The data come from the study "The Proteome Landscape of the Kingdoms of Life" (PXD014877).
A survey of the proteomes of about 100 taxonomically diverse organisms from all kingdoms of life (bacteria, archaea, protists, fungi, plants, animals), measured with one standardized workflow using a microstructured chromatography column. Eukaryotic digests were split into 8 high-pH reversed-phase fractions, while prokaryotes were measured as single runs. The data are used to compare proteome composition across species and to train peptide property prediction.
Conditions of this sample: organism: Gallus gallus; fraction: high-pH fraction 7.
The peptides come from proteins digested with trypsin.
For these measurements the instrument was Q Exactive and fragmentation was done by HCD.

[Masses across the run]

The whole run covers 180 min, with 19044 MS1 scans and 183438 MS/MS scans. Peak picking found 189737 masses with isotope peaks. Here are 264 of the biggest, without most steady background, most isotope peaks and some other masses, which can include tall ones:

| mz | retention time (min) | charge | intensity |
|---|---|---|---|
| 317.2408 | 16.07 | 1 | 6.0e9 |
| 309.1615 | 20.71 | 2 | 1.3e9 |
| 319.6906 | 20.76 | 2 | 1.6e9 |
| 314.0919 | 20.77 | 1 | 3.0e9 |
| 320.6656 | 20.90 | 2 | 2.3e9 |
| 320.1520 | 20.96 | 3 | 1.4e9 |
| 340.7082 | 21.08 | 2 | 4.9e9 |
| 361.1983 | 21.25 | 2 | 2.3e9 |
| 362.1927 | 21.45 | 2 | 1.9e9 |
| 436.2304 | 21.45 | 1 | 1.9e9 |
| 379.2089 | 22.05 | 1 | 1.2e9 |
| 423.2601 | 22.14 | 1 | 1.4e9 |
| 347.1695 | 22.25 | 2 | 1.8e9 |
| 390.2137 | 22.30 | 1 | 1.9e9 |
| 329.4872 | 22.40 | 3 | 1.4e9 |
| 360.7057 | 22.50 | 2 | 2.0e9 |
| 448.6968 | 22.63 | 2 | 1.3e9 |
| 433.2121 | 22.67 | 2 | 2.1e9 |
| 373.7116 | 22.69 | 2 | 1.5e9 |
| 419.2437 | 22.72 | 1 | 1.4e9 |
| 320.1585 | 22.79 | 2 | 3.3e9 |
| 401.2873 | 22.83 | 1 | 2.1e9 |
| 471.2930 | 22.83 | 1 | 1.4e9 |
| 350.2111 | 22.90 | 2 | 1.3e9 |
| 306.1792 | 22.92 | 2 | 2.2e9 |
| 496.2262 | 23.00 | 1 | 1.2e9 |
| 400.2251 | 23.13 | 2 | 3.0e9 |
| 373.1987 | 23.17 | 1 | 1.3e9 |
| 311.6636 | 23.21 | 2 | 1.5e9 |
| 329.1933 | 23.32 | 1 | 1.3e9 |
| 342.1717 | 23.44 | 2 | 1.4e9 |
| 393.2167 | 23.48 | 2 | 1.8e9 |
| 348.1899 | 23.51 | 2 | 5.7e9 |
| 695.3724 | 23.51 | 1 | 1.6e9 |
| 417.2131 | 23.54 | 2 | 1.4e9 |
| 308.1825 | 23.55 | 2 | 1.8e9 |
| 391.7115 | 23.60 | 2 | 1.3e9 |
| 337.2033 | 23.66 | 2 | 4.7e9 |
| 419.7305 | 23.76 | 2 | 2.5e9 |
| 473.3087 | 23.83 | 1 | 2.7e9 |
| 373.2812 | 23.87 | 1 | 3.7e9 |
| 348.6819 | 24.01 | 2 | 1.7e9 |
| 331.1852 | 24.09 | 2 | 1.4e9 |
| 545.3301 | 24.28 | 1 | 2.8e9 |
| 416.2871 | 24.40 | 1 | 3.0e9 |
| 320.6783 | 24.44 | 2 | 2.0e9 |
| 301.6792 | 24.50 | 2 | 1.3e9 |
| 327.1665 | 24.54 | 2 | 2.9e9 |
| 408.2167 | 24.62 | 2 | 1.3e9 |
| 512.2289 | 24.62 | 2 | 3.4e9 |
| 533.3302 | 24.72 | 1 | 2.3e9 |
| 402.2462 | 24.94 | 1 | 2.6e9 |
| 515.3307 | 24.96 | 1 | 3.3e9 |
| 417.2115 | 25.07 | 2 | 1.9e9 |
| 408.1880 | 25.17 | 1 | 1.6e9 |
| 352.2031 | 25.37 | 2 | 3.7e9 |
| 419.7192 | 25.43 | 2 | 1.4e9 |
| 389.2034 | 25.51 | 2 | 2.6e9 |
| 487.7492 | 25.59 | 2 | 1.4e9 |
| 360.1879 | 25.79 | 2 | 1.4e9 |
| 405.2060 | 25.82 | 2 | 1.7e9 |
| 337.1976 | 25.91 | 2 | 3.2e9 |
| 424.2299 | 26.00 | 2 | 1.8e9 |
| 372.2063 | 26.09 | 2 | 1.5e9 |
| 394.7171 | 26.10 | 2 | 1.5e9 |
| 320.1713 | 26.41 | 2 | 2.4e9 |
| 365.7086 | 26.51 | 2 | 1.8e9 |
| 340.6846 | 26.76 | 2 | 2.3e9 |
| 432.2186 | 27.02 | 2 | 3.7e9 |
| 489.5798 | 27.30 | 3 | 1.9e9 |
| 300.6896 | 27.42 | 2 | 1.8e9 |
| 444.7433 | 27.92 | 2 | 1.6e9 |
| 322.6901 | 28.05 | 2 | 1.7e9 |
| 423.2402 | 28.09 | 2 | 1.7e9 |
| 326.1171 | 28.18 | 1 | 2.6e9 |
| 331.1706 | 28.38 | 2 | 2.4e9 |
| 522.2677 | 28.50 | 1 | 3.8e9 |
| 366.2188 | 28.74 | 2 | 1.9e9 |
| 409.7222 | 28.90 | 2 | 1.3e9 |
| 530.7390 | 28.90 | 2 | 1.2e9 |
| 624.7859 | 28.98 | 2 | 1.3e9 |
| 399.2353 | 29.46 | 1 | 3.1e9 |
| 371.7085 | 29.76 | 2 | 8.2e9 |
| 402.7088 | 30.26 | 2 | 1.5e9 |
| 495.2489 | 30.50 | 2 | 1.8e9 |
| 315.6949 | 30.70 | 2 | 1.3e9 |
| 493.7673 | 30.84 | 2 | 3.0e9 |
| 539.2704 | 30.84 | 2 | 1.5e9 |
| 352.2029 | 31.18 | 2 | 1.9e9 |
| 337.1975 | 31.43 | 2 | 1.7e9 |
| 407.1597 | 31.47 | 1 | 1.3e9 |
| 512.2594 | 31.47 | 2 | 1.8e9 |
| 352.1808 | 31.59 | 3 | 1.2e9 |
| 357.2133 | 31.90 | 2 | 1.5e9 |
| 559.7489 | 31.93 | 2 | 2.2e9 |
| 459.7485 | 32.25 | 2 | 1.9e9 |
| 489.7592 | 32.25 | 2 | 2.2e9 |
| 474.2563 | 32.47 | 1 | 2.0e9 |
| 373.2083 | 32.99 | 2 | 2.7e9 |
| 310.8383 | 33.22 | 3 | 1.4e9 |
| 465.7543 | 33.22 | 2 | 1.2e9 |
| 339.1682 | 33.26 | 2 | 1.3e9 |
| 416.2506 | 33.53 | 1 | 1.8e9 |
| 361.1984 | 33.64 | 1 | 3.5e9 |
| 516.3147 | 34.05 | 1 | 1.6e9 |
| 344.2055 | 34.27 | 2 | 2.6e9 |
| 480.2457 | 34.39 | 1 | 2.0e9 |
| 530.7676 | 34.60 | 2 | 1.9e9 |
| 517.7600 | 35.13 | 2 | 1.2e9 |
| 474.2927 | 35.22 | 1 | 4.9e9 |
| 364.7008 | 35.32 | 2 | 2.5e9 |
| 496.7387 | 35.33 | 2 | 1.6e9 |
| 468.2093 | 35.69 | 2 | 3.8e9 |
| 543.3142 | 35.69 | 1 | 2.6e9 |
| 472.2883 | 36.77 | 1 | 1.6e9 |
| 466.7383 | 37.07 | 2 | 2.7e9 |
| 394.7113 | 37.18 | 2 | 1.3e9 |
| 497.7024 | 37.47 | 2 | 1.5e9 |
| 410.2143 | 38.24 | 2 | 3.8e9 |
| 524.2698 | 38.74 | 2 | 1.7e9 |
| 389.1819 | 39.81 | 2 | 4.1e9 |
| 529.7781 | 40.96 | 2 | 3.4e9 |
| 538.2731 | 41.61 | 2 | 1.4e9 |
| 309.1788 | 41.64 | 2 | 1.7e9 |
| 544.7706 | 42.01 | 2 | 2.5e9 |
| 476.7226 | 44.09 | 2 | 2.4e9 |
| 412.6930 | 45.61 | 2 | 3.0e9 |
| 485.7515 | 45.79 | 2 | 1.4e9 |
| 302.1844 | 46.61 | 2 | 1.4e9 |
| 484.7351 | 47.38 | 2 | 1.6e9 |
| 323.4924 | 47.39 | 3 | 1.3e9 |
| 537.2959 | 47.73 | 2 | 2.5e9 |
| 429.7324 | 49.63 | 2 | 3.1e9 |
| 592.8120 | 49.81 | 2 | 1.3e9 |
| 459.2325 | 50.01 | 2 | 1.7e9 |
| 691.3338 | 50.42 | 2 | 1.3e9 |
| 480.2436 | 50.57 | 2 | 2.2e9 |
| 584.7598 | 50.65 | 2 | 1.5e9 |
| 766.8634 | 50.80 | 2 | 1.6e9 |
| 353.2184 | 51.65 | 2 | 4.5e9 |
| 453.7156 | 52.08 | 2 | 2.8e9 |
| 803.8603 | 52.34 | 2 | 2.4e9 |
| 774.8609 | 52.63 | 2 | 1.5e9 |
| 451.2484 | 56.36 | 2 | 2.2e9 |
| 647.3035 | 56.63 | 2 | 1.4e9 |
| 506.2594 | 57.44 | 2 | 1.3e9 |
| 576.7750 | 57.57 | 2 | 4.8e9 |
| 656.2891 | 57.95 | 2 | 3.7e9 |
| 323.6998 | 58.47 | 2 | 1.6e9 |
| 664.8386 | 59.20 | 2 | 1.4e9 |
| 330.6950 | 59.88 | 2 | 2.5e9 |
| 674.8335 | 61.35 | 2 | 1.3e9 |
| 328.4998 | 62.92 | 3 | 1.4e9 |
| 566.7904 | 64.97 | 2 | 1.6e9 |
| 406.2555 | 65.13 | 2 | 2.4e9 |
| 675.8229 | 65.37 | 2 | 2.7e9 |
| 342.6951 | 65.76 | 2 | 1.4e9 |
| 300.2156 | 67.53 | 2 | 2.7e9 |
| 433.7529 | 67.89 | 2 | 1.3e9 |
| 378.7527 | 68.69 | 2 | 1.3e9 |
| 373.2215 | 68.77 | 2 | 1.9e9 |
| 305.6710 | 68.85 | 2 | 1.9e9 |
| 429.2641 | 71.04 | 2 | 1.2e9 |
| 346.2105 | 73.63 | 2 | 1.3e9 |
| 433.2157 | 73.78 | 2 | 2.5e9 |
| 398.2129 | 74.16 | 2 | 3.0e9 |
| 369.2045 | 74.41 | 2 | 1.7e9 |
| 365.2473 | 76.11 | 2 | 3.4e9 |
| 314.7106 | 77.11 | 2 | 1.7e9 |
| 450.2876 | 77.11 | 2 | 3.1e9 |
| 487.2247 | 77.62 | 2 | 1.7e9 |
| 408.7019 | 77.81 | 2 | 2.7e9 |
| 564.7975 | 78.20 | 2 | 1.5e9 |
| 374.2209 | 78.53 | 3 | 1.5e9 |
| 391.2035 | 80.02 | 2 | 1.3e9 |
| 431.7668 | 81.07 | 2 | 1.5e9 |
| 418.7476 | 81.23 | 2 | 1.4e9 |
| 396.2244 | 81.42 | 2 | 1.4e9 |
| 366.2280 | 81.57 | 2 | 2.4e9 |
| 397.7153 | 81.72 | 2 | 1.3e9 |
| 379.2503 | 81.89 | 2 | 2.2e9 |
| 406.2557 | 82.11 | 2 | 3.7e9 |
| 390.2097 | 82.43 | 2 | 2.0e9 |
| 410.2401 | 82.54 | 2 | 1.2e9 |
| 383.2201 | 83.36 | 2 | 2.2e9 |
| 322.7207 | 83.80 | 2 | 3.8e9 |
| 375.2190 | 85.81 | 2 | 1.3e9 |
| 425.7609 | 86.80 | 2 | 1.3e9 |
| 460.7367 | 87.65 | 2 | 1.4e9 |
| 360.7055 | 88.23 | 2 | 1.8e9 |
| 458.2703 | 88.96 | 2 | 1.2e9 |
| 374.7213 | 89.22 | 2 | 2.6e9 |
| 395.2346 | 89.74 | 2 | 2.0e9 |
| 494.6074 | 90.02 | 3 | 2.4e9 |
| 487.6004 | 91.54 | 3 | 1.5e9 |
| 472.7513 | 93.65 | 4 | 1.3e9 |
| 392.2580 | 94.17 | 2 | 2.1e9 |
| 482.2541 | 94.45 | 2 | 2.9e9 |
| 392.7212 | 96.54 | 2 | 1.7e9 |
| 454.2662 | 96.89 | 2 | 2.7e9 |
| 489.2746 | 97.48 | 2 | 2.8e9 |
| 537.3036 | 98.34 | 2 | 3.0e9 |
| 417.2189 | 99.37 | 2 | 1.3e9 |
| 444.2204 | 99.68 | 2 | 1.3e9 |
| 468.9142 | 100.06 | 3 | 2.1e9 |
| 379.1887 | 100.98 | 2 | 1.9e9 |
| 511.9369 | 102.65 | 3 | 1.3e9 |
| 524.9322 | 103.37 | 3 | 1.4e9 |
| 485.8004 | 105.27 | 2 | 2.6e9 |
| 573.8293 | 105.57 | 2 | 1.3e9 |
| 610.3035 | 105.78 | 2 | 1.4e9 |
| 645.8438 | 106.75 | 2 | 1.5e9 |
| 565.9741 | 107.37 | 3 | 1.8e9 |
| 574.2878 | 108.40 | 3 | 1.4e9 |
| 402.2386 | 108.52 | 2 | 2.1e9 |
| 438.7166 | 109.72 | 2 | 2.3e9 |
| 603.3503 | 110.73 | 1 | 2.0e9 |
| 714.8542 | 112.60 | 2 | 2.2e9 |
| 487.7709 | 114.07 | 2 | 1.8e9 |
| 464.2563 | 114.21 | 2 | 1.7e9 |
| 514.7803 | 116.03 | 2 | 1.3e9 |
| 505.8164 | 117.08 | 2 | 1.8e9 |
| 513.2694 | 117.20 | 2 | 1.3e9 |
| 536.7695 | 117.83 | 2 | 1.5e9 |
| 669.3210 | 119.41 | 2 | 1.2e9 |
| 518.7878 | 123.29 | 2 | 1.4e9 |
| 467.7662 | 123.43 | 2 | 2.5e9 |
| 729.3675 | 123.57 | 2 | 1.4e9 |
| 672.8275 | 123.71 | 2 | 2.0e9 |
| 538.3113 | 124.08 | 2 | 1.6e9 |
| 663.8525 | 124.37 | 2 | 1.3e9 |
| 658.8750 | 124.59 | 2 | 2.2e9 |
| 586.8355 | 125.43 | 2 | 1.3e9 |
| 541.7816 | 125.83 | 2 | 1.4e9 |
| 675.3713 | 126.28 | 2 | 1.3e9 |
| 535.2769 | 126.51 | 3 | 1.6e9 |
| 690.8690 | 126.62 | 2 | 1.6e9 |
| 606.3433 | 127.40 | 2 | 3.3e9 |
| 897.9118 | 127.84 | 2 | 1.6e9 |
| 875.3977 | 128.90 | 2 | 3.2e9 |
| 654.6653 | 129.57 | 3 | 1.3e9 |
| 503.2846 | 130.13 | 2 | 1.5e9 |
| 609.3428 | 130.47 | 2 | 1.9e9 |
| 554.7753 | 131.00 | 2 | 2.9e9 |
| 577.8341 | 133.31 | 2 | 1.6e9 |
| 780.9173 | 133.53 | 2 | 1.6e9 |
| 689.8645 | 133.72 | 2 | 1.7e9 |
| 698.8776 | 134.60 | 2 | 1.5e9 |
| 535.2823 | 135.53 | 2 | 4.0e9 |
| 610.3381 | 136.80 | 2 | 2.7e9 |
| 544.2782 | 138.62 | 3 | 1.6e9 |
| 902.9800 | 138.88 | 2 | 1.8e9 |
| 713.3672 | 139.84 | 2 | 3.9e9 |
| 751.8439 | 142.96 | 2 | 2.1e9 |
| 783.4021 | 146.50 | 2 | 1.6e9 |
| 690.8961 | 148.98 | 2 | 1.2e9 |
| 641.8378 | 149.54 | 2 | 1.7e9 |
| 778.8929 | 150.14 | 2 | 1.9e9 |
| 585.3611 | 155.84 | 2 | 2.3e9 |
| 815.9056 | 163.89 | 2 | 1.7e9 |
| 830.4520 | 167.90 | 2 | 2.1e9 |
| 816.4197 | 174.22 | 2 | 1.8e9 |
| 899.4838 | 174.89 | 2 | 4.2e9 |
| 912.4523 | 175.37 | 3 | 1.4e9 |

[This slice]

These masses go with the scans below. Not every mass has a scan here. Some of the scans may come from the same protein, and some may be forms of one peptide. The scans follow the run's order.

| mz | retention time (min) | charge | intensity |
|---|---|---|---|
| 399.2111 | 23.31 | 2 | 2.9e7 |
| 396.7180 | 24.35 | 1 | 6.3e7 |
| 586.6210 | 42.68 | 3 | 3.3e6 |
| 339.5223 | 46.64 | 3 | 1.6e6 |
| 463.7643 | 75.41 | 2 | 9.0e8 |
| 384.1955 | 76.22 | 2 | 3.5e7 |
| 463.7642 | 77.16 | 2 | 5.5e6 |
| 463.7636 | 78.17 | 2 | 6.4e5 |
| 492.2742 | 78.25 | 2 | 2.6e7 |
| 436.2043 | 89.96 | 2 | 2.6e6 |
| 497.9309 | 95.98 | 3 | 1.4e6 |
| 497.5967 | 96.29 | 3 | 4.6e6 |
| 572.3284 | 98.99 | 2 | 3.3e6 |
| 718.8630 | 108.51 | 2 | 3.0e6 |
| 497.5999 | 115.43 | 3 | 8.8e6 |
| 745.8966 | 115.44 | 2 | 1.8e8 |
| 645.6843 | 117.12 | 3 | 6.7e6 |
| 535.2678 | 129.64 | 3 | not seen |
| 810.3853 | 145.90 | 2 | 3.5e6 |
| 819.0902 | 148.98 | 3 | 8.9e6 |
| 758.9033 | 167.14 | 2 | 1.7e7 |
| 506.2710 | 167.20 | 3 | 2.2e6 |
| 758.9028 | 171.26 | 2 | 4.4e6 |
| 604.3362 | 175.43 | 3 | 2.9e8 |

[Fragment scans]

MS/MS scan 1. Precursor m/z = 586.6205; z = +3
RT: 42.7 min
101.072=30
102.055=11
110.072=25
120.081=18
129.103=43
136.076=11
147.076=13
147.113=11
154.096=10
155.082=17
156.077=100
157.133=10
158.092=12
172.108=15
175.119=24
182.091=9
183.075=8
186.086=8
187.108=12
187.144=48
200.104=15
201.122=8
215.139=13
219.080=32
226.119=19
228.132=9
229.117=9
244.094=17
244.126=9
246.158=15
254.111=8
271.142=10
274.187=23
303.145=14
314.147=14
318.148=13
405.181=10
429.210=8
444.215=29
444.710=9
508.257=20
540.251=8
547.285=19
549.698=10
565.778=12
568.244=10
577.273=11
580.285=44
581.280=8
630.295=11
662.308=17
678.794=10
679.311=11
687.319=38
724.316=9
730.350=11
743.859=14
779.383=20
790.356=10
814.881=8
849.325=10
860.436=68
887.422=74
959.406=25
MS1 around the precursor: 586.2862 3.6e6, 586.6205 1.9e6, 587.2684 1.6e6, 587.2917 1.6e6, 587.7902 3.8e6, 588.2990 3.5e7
Top hit: QAALNEDKPQDGSEVR as its M+1 isotope - very strong
From: tetrahydrofolate synthase (FPGS, A0A8V1AJ93)
Fragment assignments:
175.119 → y1 +R
274.187 → y2 +V
547.285 → y5 +GSE
662.308 → y6 +D
790.356 → y7 +Q
887.422 → y8 +P
444.215 → y8++
508.257 → y9++ +K
565.778 → y10++ +D
630.295 → y11++ +E
687.319 → y12++ +N
743.859 → y13++ +L
779.383 → y14++ +A
200.104 → b2 +QA
271.142 → b3 +A
158.092 → y1-NH3
678.794 → y12-NH3++
182.091 → b2-H2O
183.075 → b2-NH3
254.111 → b3-NH3
724.316 → b7-H2O
101.072 → a1
172.108 → a2
580.285 → parent-H2O+++
201.122 → int. EV-CO
226.119 → int. PQ
228.132 → int. LN
229.117 → int. EV
244.094 → int. NE
102.055 → imm. E

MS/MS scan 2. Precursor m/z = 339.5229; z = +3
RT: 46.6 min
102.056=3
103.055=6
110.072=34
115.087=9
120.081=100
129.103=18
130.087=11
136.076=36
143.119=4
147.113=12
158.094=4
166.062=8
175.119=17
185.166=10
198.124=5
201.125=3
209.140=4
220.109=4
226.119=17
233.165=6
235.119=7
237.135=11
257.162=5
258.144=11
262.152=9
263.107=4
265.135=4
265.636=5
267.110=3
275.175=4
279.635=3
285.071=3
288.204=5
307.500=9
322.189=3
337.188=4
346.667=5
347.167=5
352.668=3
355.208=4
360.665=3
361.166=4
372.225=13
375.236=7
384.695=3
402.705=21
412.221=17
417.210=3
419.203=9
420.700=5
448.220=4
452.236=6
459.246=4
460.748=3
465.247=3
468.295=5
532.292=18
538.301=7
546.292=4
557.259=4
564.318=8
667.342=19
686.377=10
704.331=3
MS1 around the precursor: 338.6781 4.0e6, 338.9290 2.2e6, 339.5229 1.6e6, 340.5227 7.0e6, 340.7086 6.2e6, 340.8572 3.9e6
Top hit: IVHEYLSR - very strong
From: G protein-coupled receptor kinase (GRK4, Q5ZKL2)
Fragment assignments:
175.119 → y1 +R
262.152 → y2 +S
375.236 → y3 +L
538.301 → y4 +Y
667.342 → y5 +E
402.705 → y6++ +H
452.236 → y7++ +V
158.094 → y1-NH3
185.166 → a2
102.056 → imm. E
110.072 → imm. H
136.076 → imm. Y

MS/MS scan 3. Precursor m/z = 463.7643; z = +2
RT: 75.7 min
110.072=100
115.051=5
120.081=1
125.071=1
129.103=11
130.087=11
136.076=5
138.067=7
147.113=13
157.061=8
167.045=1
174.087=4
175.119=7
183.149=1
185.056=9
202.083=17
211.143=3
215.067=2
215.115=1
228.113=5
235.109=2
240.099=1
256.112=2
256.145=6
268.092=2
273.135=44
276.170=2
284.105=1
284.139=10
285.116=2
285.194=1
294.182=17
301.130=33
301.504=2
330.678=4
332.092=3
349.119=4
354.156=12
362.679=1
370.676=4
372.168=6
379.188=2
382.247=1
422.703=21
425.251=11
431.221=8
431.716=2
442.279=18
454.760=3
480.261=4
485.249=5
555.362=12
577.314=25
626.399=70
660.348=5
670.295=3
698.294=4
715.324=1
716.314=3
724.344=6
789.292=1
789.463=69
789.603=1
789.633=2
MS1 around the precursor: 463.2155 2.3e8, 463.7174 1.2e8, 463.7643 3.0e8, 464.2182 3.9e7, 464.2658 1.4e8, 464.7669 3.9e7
Top hit: HYAIPLGR - weak; alternatively HYALPLGR - weak
I/L variants: identical fragment masses.
From: 40S ribosomal protein S8 (RPS8, A0A8V1A8R2)
Fragment assignments (best match):
175.119 → y1 +R
442.279 → y4 +PLG
555.362 → y5 +I
626.399 → y6 +A
789.463 → y7 +Y
301.130 → b2 +HY
372.168 → b3 +A
485.249 → b4 +I
215.115 → y2-NH3
425.251 → y4-NH3
354.156 → b3-H2O
273.135 → a2
454.760 → parent-H2O++
183.149 → int. IP-CO
211.143 → int. IP
235.109 → int. YA
110.072 → imm. H
136.076 → imm. Y

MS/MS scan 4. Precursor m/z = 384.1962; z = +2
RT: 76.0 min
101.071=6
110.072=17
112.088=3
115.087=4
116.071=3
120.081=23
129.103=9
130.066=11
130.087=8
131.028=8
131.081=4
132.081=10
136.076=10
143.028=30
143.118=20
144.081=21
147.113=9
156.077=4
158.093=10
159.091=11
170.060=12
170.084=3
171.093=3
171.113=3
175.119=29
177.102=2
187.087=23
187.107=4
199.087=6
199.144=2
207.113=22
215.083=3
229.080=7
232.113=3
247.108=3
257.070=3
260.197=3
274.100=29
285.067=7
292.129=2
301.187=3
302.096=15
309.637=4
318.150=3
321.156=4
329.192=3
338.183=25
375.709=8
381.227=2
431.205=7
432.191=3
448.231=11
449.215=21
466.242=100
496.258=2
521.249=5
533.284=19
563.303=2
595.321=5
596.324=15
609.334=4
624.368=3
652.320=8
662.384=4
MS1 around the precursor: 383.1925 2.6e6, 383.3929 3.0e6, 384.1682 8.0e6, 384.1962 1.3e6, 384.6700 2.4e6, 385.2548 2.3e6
Top hit: SFGFGPR - weak
From: Cholesterol side-chain cleavage enzyme, mitochondrial (O13254), if the peptide is right
Fragment assignments:
175.119 → y1 +R
329.192 → y3 +GP
533.284 → y5 +GF
292.129 → b3 +SFG
158.093 → y1-NH3
207.113 → a2
112.088 → imm. R-NH3
120.081 → imm. F

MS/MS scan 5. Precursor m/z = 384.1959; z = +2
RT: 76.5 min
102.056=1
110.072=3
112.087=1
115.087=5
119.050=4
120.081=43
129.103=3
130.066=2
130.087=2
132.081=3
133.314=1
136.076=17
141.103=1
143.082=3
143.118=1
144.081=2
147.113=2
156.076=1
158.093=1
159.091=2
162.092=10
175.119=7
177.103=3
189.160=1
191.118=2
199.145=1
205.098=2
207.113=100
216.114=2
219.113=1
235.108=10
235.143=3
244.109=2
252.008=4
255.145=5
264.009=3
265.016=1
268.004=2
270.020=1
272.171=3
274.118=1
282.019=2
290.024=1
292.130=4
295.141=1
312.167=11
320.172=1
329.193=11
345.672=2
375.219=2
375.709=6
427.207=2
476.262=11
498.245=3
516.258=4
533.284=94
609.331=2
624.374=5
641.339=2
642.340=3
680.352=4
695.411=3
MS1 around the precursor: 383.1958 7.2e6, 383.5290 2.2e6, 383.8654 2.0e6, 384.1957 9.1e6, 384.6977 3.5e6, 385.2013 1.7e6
Top hit: SFGFGPR - very strong
From: Cholesterol side-chain cleavage enzyme, mitochondrial (O13254)
Fragment assignments:
175.119 → y1 +R
272.171 → y2 +P
329.193 → y3 +G
476.262 → y4 +F
533.284 → y5 +G
680.352 → y6 +F
235.108 → b2 +SF
292.130 → b3 +G
158.093 → y1-NH3
255.145 → y2-NH3
312.167 → y3-NH3
516.258 → y5-NH3
274.118 → b3-H2O
207.113 → a2
177.103 → int. FG-CO
205.098 → int. FG
112.087 → imm. R-NH3
120.081 → imm. F

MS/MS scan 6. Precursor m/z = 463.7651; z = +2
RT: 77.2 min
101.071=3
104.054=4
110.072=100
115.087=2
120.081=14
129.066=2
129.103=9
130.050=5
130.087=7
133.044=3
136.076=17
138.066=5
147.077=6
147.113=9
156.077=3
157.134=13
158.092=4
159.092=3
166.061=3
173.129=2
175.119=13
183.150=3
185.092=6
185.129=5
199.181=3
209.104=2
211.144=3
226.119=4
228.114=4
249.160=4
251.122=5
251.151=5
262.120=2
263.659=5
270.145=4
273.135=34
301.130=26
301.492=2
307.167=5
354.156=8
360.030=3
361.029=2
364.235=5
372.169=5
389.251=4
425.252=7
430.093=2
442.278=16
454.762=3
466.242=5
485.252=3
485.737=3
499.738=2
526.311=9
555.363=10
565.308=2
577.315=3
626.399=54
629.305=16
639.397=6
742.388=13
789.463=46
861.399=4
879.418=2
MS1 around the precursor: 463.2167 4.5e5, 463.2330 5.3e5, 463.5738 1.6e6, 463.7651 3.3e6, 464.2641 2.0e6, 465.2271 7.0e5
Top hit: HYALPLGR - moderate; alternatively HYAIPLGR - very weak
I/L variants: identical fragment masses.
From: 40S ribosomal protein S8 (RPS8, A0A8V1A8R2)
Fragment assignments (best match):
175.119 → y1 +R
442.278 → y4 +PLG
555.363 → y5 +L
626.399 → y6 +A
789.463 → y7 +Y
301.130 → b2 +HY
372.169 → b3 +A
485.252 → b4 +L
158.092 → y1-NH3
425.252 → y4-NH3
354.156 → b3-H2O
273.135 → a2
454.762 → parent-H2O++
157.134 → int. AL-CO
183.150 → int. LP-CO
185.129 → int. AL
211.144 → int. LP
110.072 → imm. H
136.076 → imm. Y

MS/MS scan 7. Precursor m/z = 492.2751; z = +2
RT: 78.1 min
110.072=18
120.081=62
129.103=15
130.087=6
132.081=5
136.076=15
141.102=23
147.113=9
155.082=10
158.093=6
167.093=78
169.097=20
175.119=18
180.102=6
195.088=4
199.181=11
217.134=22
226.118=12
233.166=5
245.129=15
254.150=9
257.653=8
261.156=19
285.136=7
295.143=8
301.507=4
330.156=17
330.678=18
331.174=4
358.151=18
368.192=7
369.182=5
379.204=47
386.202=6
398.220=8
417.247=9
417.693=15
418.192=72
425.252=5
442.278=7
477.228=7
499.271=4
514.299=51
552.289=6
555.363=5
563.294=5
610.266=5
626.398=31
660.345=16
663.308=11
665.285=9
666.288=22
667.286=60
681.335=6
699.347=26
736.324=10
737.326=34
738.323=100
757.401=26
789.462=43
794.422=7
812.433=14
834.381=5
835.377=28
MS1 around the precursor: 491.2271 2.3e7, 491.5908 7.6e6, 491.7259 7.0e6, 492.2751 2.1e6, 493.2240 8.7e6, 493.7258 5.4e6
Top hit: H[+57.0215]YALPLGR - weak; alternatively [+57.0215]-HYALPLGR - very weak; alternatively [+57.0215]-HYAIPLGR - very weak
From: 40S ribosomal protein S8 (RPS8, A0A8V1A8R2), if the peptide is right
Fragment assignments (best match):
175.119 → y1 +R
442.278 → y4 +PLG
555.363 → y5 +L
626.398 → y6 +A
789.462 → y7 +Y
358.151 → b2 +H[+57.0215]Y
158.093 → y1-NH3
425.252 → y4-NH3
167.093 → a1
330.156 → a2
110.072 → imm. H
136.076 → imm. Y

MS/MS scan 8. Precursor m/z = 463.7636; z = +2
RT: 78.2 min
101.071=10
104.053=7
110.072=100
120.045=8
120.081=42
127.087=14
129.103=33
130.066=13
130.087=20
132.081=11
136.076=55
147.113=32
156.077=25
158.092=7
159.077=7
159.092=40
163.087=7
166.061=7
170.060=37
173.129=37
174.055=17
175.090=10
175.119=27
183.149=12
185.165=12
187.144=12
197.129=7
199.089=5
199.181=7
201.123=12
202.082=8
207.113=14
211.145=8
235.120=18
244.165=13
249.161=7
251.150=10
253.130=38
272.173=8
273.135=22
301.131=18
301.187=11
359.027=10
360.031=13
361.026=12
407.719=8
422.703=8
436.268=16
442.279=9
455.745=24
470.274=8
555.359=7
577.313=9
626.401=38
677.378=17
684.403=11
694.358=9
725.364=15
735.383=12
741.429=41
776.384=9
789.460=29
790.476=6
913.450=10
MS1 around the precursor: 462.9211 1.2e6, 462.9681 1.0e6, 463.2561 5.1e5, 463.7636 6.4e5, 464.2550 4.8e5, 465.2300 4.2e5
Top hit: HYAIPLGR - weak; alternatively HYALPLGR - weak
I/L variants: identical fragment masses.
From: 40S ribosomal protein S8 (RPS8, A0A8V1A8R2)
Fragment assignments (best match):
175.119 → y1 +R
442.279 → y4 +PLG
555.359 → y5 +I
626.401 → y6 +A
789.460 → y7 +Y
301.131 → b2 +HY
158.092 → y1-NH3
677.378 → b6-H2O
273.135 → a2
110.072 → imm. H
136.076 → imm. Y

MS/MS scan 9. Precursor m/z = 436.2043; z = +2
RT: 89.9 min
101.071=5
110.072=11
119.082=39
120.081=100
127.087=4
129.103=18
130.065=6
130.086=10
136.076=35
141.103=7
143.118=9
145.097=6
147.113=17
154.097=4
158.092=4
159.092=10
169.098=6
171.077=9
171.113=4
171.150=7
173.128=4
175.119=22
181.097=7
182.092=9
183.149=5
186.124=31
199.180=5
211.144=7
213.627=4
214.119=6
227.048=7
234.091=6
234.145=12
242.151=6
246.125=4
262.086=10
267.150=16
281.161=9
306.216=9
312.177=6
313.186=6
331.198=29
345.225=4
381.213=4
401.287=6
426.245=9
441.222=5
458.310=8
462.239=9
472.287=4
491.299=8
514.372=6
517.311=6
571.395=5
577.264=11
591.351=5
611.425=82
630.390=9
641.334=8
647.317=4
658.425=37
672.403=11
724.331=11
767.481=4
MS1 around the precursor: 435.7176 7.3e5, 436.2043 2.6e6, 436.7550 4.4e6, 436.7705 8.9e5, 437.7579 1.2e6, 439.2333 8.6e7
Top hit: FFDMPSK - very strong
From: dual-specificity kinase (TESK2, A0A8V1A069)
Fragment assignments:
147.113 → y1 +K
234.145 → y2 +S
331.198 → y3 +P
462.239 → y4 +M
577.264 → y5 +D
724.331 → y6 +F
129.103 → y1-H2O
130.086 → y1-NH3
313.186 → y3-H2O
267.150 → a2
120.081 → imm. F

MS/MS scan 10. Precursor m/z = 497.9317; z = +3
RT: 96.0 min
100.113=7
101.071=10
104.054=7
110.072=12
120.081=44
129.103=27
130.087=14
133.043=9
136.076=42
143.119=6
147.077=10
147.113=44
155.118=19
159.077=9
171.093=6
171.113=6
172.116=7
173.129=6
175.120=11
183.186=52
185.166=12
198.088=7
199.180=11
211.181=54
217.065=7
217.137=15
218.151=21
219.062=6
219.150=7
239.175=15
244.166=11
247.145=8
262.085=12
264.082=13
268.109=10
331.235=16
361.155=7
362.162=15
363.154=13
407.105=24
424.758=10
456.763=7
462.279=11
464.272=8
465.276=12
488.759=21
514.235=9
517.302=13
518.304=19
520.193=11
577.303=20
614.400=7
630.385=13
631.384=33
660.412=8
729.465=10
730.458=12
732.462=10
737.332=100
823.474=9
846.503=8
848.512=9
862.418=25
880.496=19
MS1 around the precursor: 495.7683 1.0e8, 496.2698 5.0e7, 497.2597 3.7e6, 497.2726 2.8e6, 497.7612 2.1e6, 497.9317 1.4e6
Top hit: TGFYSSPHLVQVR as its M+1 isotope - very weak
From: tetrahydrofolate synthase (FPGS, A0A8V1AJ93), if the peptide is right
Fragment assignments:
175.120 → y1 +R
614.400 → y5
848.512 → y7 +PH
424.758 → y7++
159.077 → b2 +TG
101.071 → imm. Q
110.072 → imm. H
120.081 → imm. F
136.076 → imm. Y

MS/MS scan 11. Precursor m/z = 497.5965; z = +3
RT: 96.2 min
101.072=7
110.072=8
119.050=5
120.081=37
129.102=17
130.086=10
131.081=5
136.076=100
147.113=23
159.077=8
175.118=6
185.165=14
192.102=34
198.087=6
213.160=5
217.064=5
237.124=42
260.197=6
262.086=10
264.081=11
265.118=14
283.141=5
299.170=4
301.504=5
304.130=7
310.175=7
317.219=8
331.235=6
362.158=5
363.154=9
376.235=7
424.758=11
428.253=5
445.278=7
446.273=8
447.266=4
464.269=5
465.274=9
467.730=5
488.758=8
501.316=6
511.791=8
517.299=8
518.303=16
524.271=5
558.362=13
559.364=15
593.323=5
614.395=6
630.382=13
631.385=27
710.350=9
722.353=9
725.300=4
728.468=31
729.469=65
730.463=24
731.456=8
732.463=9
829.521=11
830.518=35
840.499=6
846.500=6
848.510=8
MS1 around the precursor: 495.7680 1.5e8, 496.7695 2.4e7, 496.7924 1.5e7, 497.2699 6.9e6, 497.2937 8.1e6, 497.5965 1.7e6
Top hit: TGFYSSPHLVQVR - very strong
From: tetrahydrofolate synthase (FPGS, A0A8V1AJ93)
Fragment assignments:
175.118 → y1 +R
501.316 → y4 +VQV
614.395 → y5 +L
376.235 → y6++ +H
848.510 → y7 +P
424.758 → y7++
511.791 → y9++ +SS
593.323 → y10++ +Y
159.077 → b2 +TG
131.081 → a2
101.072 → imm. Q
110.072 → imm. H
120.081 → imm. F
136.076 → imm. Y

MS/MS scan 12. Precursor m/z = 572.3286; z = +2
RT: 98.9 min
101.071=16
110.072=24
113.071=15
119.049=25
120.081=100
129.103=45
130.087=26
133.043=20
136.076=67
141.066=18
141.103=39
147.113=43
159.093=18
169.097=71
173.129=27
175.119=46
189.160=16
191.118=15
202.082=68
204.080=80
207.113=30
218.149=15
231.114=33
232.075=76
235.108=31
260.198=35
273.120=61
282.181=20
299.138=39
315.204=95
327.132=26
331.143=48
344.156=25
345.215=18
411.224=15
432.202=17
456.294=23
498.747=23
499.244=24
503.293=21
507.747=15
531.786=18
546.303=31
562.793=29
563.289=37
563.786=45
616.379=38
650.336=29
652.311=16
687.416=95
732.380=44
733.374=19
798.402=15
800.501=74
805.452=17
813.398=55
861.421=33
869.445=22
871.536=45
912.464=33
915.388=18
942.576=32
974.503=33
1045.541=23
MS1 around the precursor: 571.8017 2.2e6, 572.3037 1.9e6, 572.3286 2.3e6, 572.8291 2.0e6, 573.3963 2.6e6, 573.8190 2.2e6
Top hit: SNAALALQLSR - very strong
From: tetrahydrofolate synthase (FPGS, A0A8V1AJ93)
Fragment assignments:
175.119 → y1 +R
503.293 → y4 +QLS
616.379 → y5 +L
687.416 → y6 +A
800.501 → y7 +L
871.536 → y8 +A
942.576 → y9 +A
202.082 → b2 +SN
273.120 → b3 +A
344.156 → b4 +A
327.132 → b4-NH3
101.071 → imm. Q

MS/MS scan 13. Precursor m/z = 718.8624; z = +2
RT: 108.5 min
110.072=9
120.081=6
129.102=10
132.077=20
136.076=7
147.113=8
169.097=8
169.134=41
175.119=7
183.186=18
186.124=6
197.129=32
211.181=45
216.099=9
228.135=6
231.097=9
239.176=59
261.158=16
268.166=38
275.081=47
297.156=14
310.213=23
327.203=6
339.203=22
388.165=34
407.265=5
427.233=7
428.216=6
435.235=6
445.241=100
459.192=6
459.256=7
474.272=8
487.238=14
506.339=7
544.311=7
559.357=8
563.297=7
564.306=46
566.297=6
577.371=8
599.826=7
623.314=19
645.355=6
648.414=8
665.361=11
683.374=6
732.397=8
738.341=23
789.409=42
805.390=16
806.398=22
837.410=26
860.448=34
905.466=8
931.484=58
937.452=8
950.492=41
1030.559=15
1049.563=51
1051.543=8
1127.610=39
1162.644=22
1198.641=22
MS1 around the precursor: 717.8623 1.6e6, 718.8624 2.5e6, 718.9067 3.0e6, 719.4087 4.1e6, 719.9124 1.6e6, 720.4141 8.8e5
Top hit: NC[+57.0215]IVLVDSTPYR - very strong
From: 40S ribosomal protein S8 (RPS8, A0A8V1A8R2)
Fragment assignments:
175.119 → y1 +R
435.235 → y3 +PY
623.314 → y5 +ST
738.341 → y6 +D
837.410 → y7 +V
950.492 → y8 +L
1049.563 → y9 +V
1162.644 → y10 +I
275.081 → b2 +NC[+57.0215]
388.165 → b3 +I
487.238 → b4 +V
136.076 → imm. Y

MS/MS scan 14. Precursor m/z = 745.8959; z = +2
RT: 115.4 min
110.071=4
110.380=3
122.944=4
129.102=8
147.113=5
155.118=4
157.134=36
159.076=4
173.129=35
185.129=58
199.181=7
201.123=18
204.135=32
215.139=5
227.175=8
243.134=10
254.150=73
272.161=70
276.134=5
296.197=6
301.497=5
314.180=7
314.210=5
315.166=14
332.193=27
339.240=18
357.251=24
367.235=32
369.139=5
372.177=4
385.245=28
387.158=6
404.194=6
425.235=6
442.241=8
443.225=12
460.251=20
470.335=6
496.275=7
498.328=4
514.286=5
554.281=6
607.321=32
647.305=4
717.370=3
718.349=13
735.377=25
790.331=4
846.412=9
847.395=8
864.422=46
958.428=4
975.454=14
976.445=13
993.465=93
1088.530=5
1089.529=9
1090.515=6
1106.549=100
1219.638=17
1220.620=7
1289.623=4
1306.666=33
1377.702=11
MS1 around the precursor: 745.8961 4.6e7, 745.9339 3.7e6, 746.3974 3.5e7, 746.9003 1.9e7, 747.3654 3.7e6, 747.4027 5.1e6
Top hit: IASILEEQFQQGK - very strong
From: 40S ribosomal protein S8 (RPS8, A0A8V1A8R2)
Fragment assignments:
147.113 → y1 +K
204.135 → y2 +G
332.193 → y3 +Q
460.251 → y4 +Q
607.321 → y5 +F
735.377 → y6 +Q
864.422 → y7 +E
993.465 → y8 +E
1106.549 → y9 +L
1219.638 → y10 +I
1306.666 → y11 +S
1377.702 → y12 +A
185.129 → b2 +IA
272.161 → b3 +S
385.245 → b4 +I
498.328 → b5 +L
129.102 → y1-H2O
314.180 → y3-H2O
315.166 → y3-NH3
442.241 → y4-H2O
443.225 → y4-NH3
718.349 → y6-NH3
846.412 → y7-H2O
847.395 → y7-NH3
975.454 → y8-H2O
976.445 → y8-NH3
1088.530 → y9-H2O
1089.529 → y9-NH3
254.150 → b3-H2O
367.235 → b4-H2O
157.134 → a2
357.251 → a4
470.335 → a5
159.076 → int. AS
173.129 → int. SI-CO
199.181 → int. IL-CO
201.123 → int. SI
215.139 → int. LE-CO
227.175 → int. IL
243.134 → int. LE
276.134 → int. QF
296.197 → int. SIL-H2O
314.210 → int. SIL
372.177 → int. LEE
404.194 → int. QFQ

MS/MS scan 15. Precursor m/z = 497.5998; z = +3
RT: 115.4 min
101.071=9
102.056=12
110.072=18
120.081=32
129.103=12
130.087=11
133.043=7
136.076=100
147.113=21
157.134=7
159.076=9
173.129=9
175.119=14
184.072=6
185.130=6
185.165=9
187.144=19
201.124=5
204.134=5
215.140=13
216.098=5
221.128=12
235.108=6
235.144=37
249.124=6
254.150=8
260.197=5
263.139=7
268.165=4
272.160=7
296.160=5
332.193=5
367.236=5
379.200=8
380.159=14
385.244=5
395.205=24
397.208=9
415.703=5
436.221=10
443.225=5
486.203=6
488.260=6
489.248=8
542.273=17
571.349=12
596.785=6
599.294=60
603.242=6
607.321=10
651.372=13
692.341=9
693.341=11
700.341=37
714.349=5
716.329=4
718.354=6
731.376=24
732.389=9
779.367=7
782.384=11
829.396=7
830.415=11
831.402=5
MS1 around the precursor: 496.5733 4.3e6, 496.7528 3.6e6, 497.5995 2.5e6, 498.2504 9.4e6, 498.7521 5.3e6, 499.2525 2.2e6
The same neutral mass as scan 14, at another charge and at about the same time. The peaks in common include that scan's b2, b3, b4, y1, y2, y3 and y5.
Top hit: IASILEEQFQQGK - very strong
From: 40S ribosomal protein S8 (RPS8, A0A8V1A8R2)
Fragment assignments:
147.113 → y1 +K
204.134 → y2 +G
332.193 → y3 +Q
607.321 → y5 +FQ
185.130 → b2 +IA
272.160 → b3 +S
385.244 → b4 +I
129.103 → y1-H2O
130.087 → y1-NH3
443.225 → y4-NH3
718.354 → y6-NH3
254.150 → b3-H2O
367.236 → b4-H2O
157.134 → a2
101.071 → imm. Q
102.056 → imm. E
120.081 → imm. F

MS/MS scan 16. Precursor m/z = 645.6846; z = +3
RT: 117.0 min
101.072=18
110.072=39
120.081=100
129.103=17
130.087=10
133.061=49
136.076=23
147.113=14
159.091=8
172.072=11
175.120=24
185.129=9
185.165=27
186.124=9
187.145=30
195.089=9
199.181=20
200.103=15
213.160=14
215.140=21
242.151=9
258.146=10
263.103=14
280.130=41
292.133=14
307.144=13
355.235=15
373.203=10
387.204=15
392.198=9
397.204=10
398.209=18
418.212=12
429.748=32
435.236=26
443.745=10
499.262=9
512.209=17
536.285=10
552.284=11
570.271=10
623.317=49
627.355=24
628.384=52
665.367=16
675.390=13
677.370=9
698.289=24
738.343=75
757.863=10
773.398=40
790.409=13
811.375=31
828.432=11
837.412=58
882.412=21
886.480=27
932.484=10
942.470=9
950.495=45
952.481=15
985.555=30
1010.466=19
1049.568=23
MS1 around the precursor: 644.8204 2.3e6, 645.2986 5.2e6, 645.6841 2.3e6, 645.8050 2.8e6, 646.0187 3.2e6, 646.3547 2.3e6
Against scan 13, this peptide measures about 498.32 Da heavier. The peaks in common include that scan's y1, y3, y5, y6, y7, y8 and y9. Moved by the same mass: scan 13's b2 to 773.398 (b6 here), b3 to 886.480 (b7 here), b4 to 985.555 (b8 here).
Top hit: TLVK[+57.0215]NC[+57.0215]IVLVDSTPYR - moderate
From: 40S ribosomal protein S8 (RPS8, A0A8V1A8R2), if the peptide is right
Fragment assignments:
175.120 → y1 +R
435.236 → y3 +PY
536.285 → y4 +T
623.317 → y5 +S
738.343 → y6 +D
837.412 → y7 +V
950.495 → y8 +L
1049.568 → y9 +V
215.140 → b2 +TL
773.398 → b6
387.204 → b6++
886.480 → b7 +I
443.745 → b7++
985.555 → b8 +V
418.212 → y3-NH3
932.484 → y8-H2O
187.145 → a2
136.076 → imm. Y

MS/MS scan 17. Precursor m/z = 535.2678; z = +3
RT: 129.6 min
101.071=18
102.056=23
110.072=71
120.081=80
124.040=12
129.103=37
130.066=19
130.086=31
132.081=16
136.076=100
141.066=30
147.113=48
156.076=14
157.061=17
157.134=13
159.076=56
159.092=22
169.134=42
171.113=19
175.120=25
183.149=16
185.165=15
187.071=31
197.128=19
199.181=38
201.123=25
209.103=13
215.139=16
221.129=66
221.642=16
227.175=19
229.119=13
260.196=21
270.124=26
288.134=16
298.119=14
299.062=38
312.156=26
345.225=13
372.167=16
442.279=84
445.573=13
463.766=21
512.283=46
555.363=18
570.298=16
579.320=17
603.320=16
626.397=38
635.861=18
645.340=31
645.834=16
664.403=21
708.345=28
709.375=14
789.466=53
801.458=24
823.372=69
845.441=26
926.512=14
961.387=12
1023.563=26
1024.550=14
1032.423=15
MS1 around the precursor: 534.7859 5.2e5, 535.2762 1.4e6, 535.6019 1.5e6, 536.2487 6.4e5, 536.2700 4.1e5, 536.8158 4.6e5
Top hit: QWYEAHYALPLGR - strong
From: 40S ribosomal protein S8 (RPS8, A0A8V1A8R2)
Fragment assignments:
175.120 → y1 +R
345.225 → y3 +LG
442.279 → y4 +P
221.642 → y4++
555.363 → y5 +L
626.397 → y6 +A
789.466 → y7 +Y
926.512 → y8 +H
463.766 → y8++
645.340 → y11++ +YEA
298.119 → b2-NH3
961.387 → b7-NH3
1032.423 → b8-NH3
101.071 → a1
372.167 → int. AHY
102.056 → imm. E
110.072 → imm. H
136.076 → imm. Y
159.092 → imm. W

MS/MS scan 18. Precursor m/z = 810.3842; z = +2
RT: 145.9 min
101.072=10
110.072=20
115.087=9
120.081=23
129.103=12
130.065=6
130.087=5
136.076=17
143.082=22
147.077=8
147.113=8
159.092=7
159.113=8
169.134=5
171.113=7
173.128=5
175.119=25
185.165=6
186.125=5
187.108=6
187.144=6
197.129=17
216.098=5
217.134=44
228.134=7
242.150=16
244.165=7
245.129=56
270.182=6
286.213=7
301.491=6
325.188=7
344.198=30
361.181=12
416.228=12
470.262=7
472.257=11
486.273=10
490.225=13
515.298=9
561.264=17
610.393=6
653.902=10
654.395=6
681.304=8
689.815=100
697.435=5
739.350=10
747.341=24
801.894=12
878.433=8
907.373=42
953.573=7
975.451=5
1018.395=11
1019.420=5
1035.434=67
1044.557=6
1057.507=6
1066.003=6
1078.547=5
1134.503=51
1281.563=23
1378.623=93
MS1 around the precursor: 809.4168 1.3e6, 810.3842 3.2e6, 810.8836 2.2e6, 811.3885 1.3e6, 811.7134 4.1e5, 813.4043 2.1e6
Top hit: AAVPFVQC[+57.0215]WAEADR - very strong
From: Asteroid homolog 1 (ASTE1, A0A8V0Z097)
Fragment assignments:
175.119 → y1 +R
361.181 → y3 +AD
490.225 → y4 +E
561.264 → y5 +A
747.341 → y6 +W
907.373 → y7 +C[+57.0215]
1035.434 → y8 +Q
1134.503 → y9 +V
1281.563 → y10 +F
1378.623 → y11 +P
689.815 → y11++
739.350 → y12++ +V
143.082 → b2 +AA
242.150 → b3 +V
486.273 → b5 +PF
681.304 → y11-NH3++
115.087 → a2
169.134 → int. VP-CO
171.113 → int. AV
197.129 → int. VP
217.134 → int. PF-CO
228.134 → int. VQ
245.129 → int. PF
344.198 → int. VPF
472.257 → int. PFVQ
101.072 → imm. Q
120.081 → imm. F
159.092 → imm. W

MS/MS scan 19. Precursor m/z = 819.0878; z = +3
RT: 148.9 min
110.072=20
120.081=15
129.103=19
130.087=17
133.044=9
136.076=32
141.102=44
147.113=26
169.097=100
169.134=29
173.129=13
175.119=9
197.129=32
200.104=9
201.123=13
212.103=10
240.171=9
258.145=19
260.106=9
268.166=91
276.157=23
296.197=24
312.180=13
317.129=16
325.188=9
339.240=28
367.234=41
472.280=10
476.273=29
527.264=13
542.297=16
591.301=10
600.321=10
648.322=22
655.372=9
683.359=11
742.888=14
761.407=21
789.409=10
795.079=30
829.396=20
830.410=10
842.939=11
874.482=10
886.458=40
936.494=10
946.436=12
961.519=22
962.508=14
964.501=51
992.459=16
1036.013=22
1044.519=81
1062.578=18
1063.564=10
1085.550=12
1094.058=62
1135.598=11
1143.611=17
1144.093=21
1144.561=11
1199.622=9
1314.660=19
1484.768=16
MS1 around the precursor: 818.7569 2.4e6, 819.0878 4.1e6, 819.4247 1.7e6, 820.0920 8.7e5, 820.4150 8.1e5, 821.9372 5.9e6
Top hit: APVVC[+57.0215]GVSSLGIDHTSILGDTVEK as its M+1 isotope - very strong
From: tetrahydrofolate synthase (FPGS, A0A8V1AJ93)
Fragment assignments:
147.113 → y1 +K
276.157 → y2 +E
476.273 → y4 +TV
591.301 → y5 +D
648.322 → y6 +G
761.407 → y7 +L
874.482 → y8 +I
961.519 → y9 +S
1062.578 → y10 +T
1199.622 → y11 +H
600.321 → y11++
1314.660 → y12 +D
1484.768 → y14 +GI
742.888 → y14++
842.939 → y16++ +SL
886.458 → y17++ +S
964.501 → y19++ +GV
1044.519 → y20++ +C[+57.0215]
1094.058 → y21++ +V
795.079 → y23+++ +PV
169.097 → b2 +AP
268.166 → b3 +V
367.234 → b4 +V
527.264 → b5 +C[+57.0215]
683.359 → b7 +GV
129.103 → y1-H2O
130.087 → y1-NH3
258.145 → y2-H2O
1036.013 → y20-NH3++
1085.550 → y21-NH3++
141.102 → a2
240.171 → a3
339.240 → a4
169.134 → int. PV-CO
173.129 → int. SL-CO
197.129 → int. PV
201.123 → int. SL
260.106 → int. VC[+57.0215]
296.197 → int. PVV
317.129 → int. VC[+57.0215]G
110.072 → imm. H
133.044 → imm. C(cam)

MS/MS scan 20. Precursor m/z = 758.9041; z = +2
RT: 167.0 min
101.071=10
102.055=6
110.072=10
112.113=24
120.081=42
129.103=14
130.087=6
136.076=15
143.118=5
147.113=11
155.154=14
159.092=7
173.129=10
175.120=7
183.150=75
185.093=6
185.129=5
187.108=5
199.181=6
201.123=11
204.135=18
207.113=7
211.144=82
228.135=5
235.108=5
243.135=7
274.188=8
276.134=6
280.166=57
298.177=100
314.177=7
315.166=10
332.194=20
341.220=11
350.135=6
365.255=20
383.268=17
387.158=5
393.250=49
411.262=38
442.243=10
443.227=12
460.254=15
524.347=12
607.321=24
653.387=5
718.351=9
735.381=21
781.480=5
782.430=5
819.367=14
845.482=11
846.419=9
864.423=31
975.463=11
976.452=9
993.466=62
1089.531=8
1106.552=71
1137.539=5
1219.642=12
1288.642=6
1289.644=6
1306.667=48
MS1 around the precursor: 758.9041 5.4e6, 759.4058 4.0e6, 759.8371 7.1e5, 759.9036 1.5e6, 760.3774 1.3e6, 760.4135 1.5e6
Relative to scan 15, this peptide measures about 26.02 Da heavier. Shared peaks include scan 15's y1, y2, y3 and y5. Moved by the same mass: that scan's b2 to 211.144, b3 to 298.177, b4 to 411.262.
Top hit: [+26.0157]-IASILEEQFQQGK - strong
From: 40S ribosomal protein S8 (RPS8, A0A8V1A8R2)
Fragment assignments:
147.113 → y1 +K
204.135 → y2 +G
332.194 → y3 +Q
460.254 → y4 +Q
607.321 → y5 +F
735.381 → y6 +Q
864.423 → y7 +E
993.466 → y8 +E
1106.552 → y9 +L
1219.642 → y10 +I
1306.667 → y11 +S
211.144 → b2 +[+26.0157]-IA
298.177 → b3 +S
411.262 → b4 +I
524.347 → b5 +L
653.387 → b6 +E
782.430 → b7 +E
129.103 → y1-H2O
130.087 → y1-NH3
187.108 → y2-NH3
315.166 → y3-NH3
442.243 → y4-H2O
443.227 → y4-NH3
718.351 → y6-NH3
846.419 → y7-H2O
975.463 → y8-H2O
1089.531 → y9-NH3
1289.644 → y11-NH3
280.166 → b3-H2O
393.250 → b4-H2O
112.113 → a1
183.150 → a2
383.268 → a4
173.129 → int. SI-CO
201.123 → int. SI
243.135 → int. LE
276.134 → int. QF
101.071 → imm. Q
102.055 → imm. E
120.081 → imm. F

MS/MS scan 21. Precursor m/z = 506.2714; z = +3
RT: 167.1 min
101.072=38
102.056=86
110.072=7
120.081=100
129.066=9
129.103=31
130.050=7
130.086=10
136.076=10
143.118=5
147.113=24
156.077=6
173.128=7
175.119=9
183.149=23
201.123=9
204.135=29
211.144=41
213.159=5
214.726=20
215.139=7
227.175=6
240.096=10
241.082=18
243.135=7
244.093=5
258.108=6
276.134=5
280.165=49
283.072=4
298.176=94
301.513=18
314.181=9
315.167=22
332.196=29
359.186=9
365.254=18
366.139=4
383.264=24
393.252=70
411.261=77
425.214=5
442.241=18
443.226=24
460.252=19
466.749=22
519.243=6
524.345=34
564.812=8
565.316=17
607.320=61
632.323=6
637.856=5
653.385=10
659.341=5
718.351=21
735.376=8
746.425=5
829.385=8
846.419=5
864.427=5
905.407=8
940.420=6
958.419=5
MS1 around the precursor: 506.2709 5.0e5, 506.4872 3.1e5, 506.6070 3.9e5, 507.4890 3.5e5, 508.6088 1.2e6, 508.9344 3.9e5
Same neutral mass as scan 20, at another charge and at about the same time. Shared peaks include that scan's b6, y1, y2, y3, y4, y5, y6 and y7.
Top hit: [+26.0157]-IASILEEQFQQGK - strong
From: 40S ribosomal protein S8 (RPS8, A0A8V1A8R2)
Fragment assignments:
147.113 → y1 +K
204.135 → y2 +G
332.196 → y3 +Q
460.252 → y4 +Q
607.320 → y5 +F
735.376 → y6 +Q
864.427 → y7 +E
211.144 → b2 +[+26.0157]-IA
298.176 → b3 +S
411.261 → b4 +I
524.345 → b5 +L
653.385 → b6 +E
129.103 → y1-H2O
130.086 → y1-NH3
314.181 → y3-H2O
315.167 → y3-NH3
442.241 → y4-H2O
443.226 → y4-NH3
718.351 → y6-NH3
846.419 → y7-H2O
280.165 → b3-H2O
393.252 → b4-H2O
183.149 → a2
383.264 → a4
173.128 → int. SI-CO
201.123 → int. SI
215.139 → int. LE-CO
227.175 → int. IL
240.096 → int. EQ-H2O
243.135 → int. LE
258.108 → int. EQ
276.134 → int. QF
101.072 → imm. Q
102.056 → imm. E
120.081 → imm. F

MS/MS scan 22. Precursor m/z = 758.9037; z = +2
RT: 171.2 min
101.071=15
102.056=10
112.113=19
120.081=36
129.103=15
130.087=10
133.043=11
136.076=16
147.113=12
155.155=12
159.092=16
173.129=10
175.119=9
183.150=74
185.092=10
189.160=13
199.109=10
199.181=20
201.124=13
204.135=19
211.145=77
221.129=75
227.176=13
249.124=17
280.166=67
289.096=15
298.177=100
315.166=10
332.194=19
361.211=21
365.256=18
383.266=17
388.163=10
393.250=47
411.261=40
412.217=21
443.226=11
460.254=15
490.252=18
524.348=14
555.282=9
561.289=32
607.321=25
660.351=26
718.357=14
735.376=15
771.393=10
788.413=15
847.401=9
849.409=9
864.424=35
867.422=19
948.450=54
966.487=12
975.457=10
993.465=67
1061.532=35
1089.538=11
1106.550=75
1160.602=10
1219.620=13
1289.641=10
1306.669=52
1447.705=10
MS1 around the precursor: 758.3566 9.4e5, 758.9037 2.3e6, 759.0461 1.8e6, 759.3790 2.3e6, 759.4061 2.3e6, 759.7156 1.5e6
Same neutral mass as scan 21, at another charge, but 4 min later. Shared peaks include that scan's b5, y1, y2, y3, y4, y5, y6 and y7.
Top hit: [+26.0157]-IASILEEQFQQGK - strong
From: 40S ribosomal protein S8 (RPS8, A0A8V1A8R2)
Fragment assignments:
147.113 → y1 +K
204.135 → y2 +G
332.194 → y3 +Q
460.254 → y4 +Q
607.321 → y5 +F
735.376 → y6 +Q
864.424 → y7 +E
993.465 → y8 +E
1106.550 → y9 +L
1306.669 → y11 +SI
211.145 → b2 +[+26.0157]-IA
298.177 → b3 +S
411.261 → b4 +I
524.348 → b5 +L
129.103 → y1-H2O
130.087 → y1-NH3
315.166 → y3-NH3
443.226 → y4-NH3
718.357 → y6-NH3
847.401 → y7-NH3
975.457 → y8-H2O
1289.641 → y11-NH3
280.166 → b3-H2O
393.250 → b4-H2O
112.113 → a1
183.150 → a2
383.266 → a4
173.129 → int. SI-CO
199.181 → int. IL-CO
201.124 → int. SI
227.176 → int. IL
101.071 → imm. Q
102.056 → imm. E
120.081 → imm. F

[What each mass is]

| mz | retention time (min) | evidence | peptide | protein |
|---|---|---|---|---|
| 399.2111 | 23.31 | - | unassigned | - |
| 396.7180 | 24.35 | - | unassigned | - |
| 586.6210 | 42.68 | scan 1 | QAALNEDKPQDGSEVR as its M+1 isotope | FPGS |
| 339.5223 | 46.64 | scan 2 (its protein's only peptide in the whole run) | IVHEYLSR | GRK4 (rests on one peptide) |
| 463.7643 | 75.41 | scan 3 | HYAIPLGR (I or L uncertain) | RPS8 |
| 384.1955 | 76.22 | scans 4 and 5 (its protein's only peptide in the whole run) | SFGFGPR | Cholesterol side-chain cleavage enzyme, mitochondrial (O13254) (rests on one peptide) |
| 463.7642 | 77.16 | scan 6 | HYALPLGR (I or L uncertain) | RPS8 |
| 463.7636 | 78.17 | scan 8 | HYAIPLGR (I or L uncertain) | RPS8 |
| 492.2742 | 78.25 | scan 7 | H[+57.0215]YALPLGR (uncertain) | RPS8, if the peptide is right |
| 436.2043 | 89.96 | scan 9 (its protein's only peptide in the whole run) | FFDMPSK | TESK2 (rests on one peptide) |
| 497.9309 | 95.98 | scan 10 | TGFYSSPHLVQVR as its M+1 isotope (only a guess) | FPGS, if the peptide is right |
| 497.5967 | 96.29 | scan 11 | TGFYSSPHLVQVR | FPGS |
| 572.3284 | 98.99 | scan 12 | SNAALALQLSR | FPGS |
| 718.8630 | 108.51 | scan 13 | NC[+57.0215]IVLVDSTPYR | RPS8 |
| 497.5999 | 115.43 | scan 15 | IASILEEQFQQGK | RPS8 |
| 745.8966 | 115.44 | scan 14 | IASILEEQFQQGK | RPS8 |
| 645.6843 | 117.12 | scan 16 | TLVK[+57.0215]NC[+57.0215]IVLVDSTPYR (uncertain) | RPS8, if the peptide is right |
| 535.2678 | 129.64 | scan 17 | QWYEAHYALPLGR | RPS8 |
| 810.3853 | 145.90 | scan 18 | AAVPFVQC[+57.0215]WAEADR | ASTE1 |
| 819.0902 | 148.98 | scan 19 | APVVC[+57.0215]GVSSLGIDHTSILGDTVEK as its M+1 isotope | FPGS |
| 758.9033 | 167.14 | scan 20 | [+26.0157]-IASILEEQFQQGK | RPS8 |
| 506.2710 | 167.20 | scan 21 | [+26.0157]-IASILEEQFQQGK | RPS8 |
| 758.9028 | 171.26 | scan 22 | [+26.0157]-IASILEEQFQQGK | RPS8 |
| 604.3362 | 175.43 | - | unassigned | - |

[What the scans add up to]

- Scans 1, 11, 12 and 19: 4 peptides of tetrahydrofolate synthase (FPGS, A0A8V1AJ93). These scans cover residues 47-59, 137-160, 226-236 and 320-335 of its 658 residues. Scan 10 may belong here too.
- Scans 3, 6, 8, 13, 14, 15, 17, 20, 21 and 22: 5 peptides of 40S ribosomal protein S8 (RPS8, A0A8V1A8R2). These scans cover residues 158-182 and 217-229 of its 267 residues. Scans 7 and 16 may belong here too.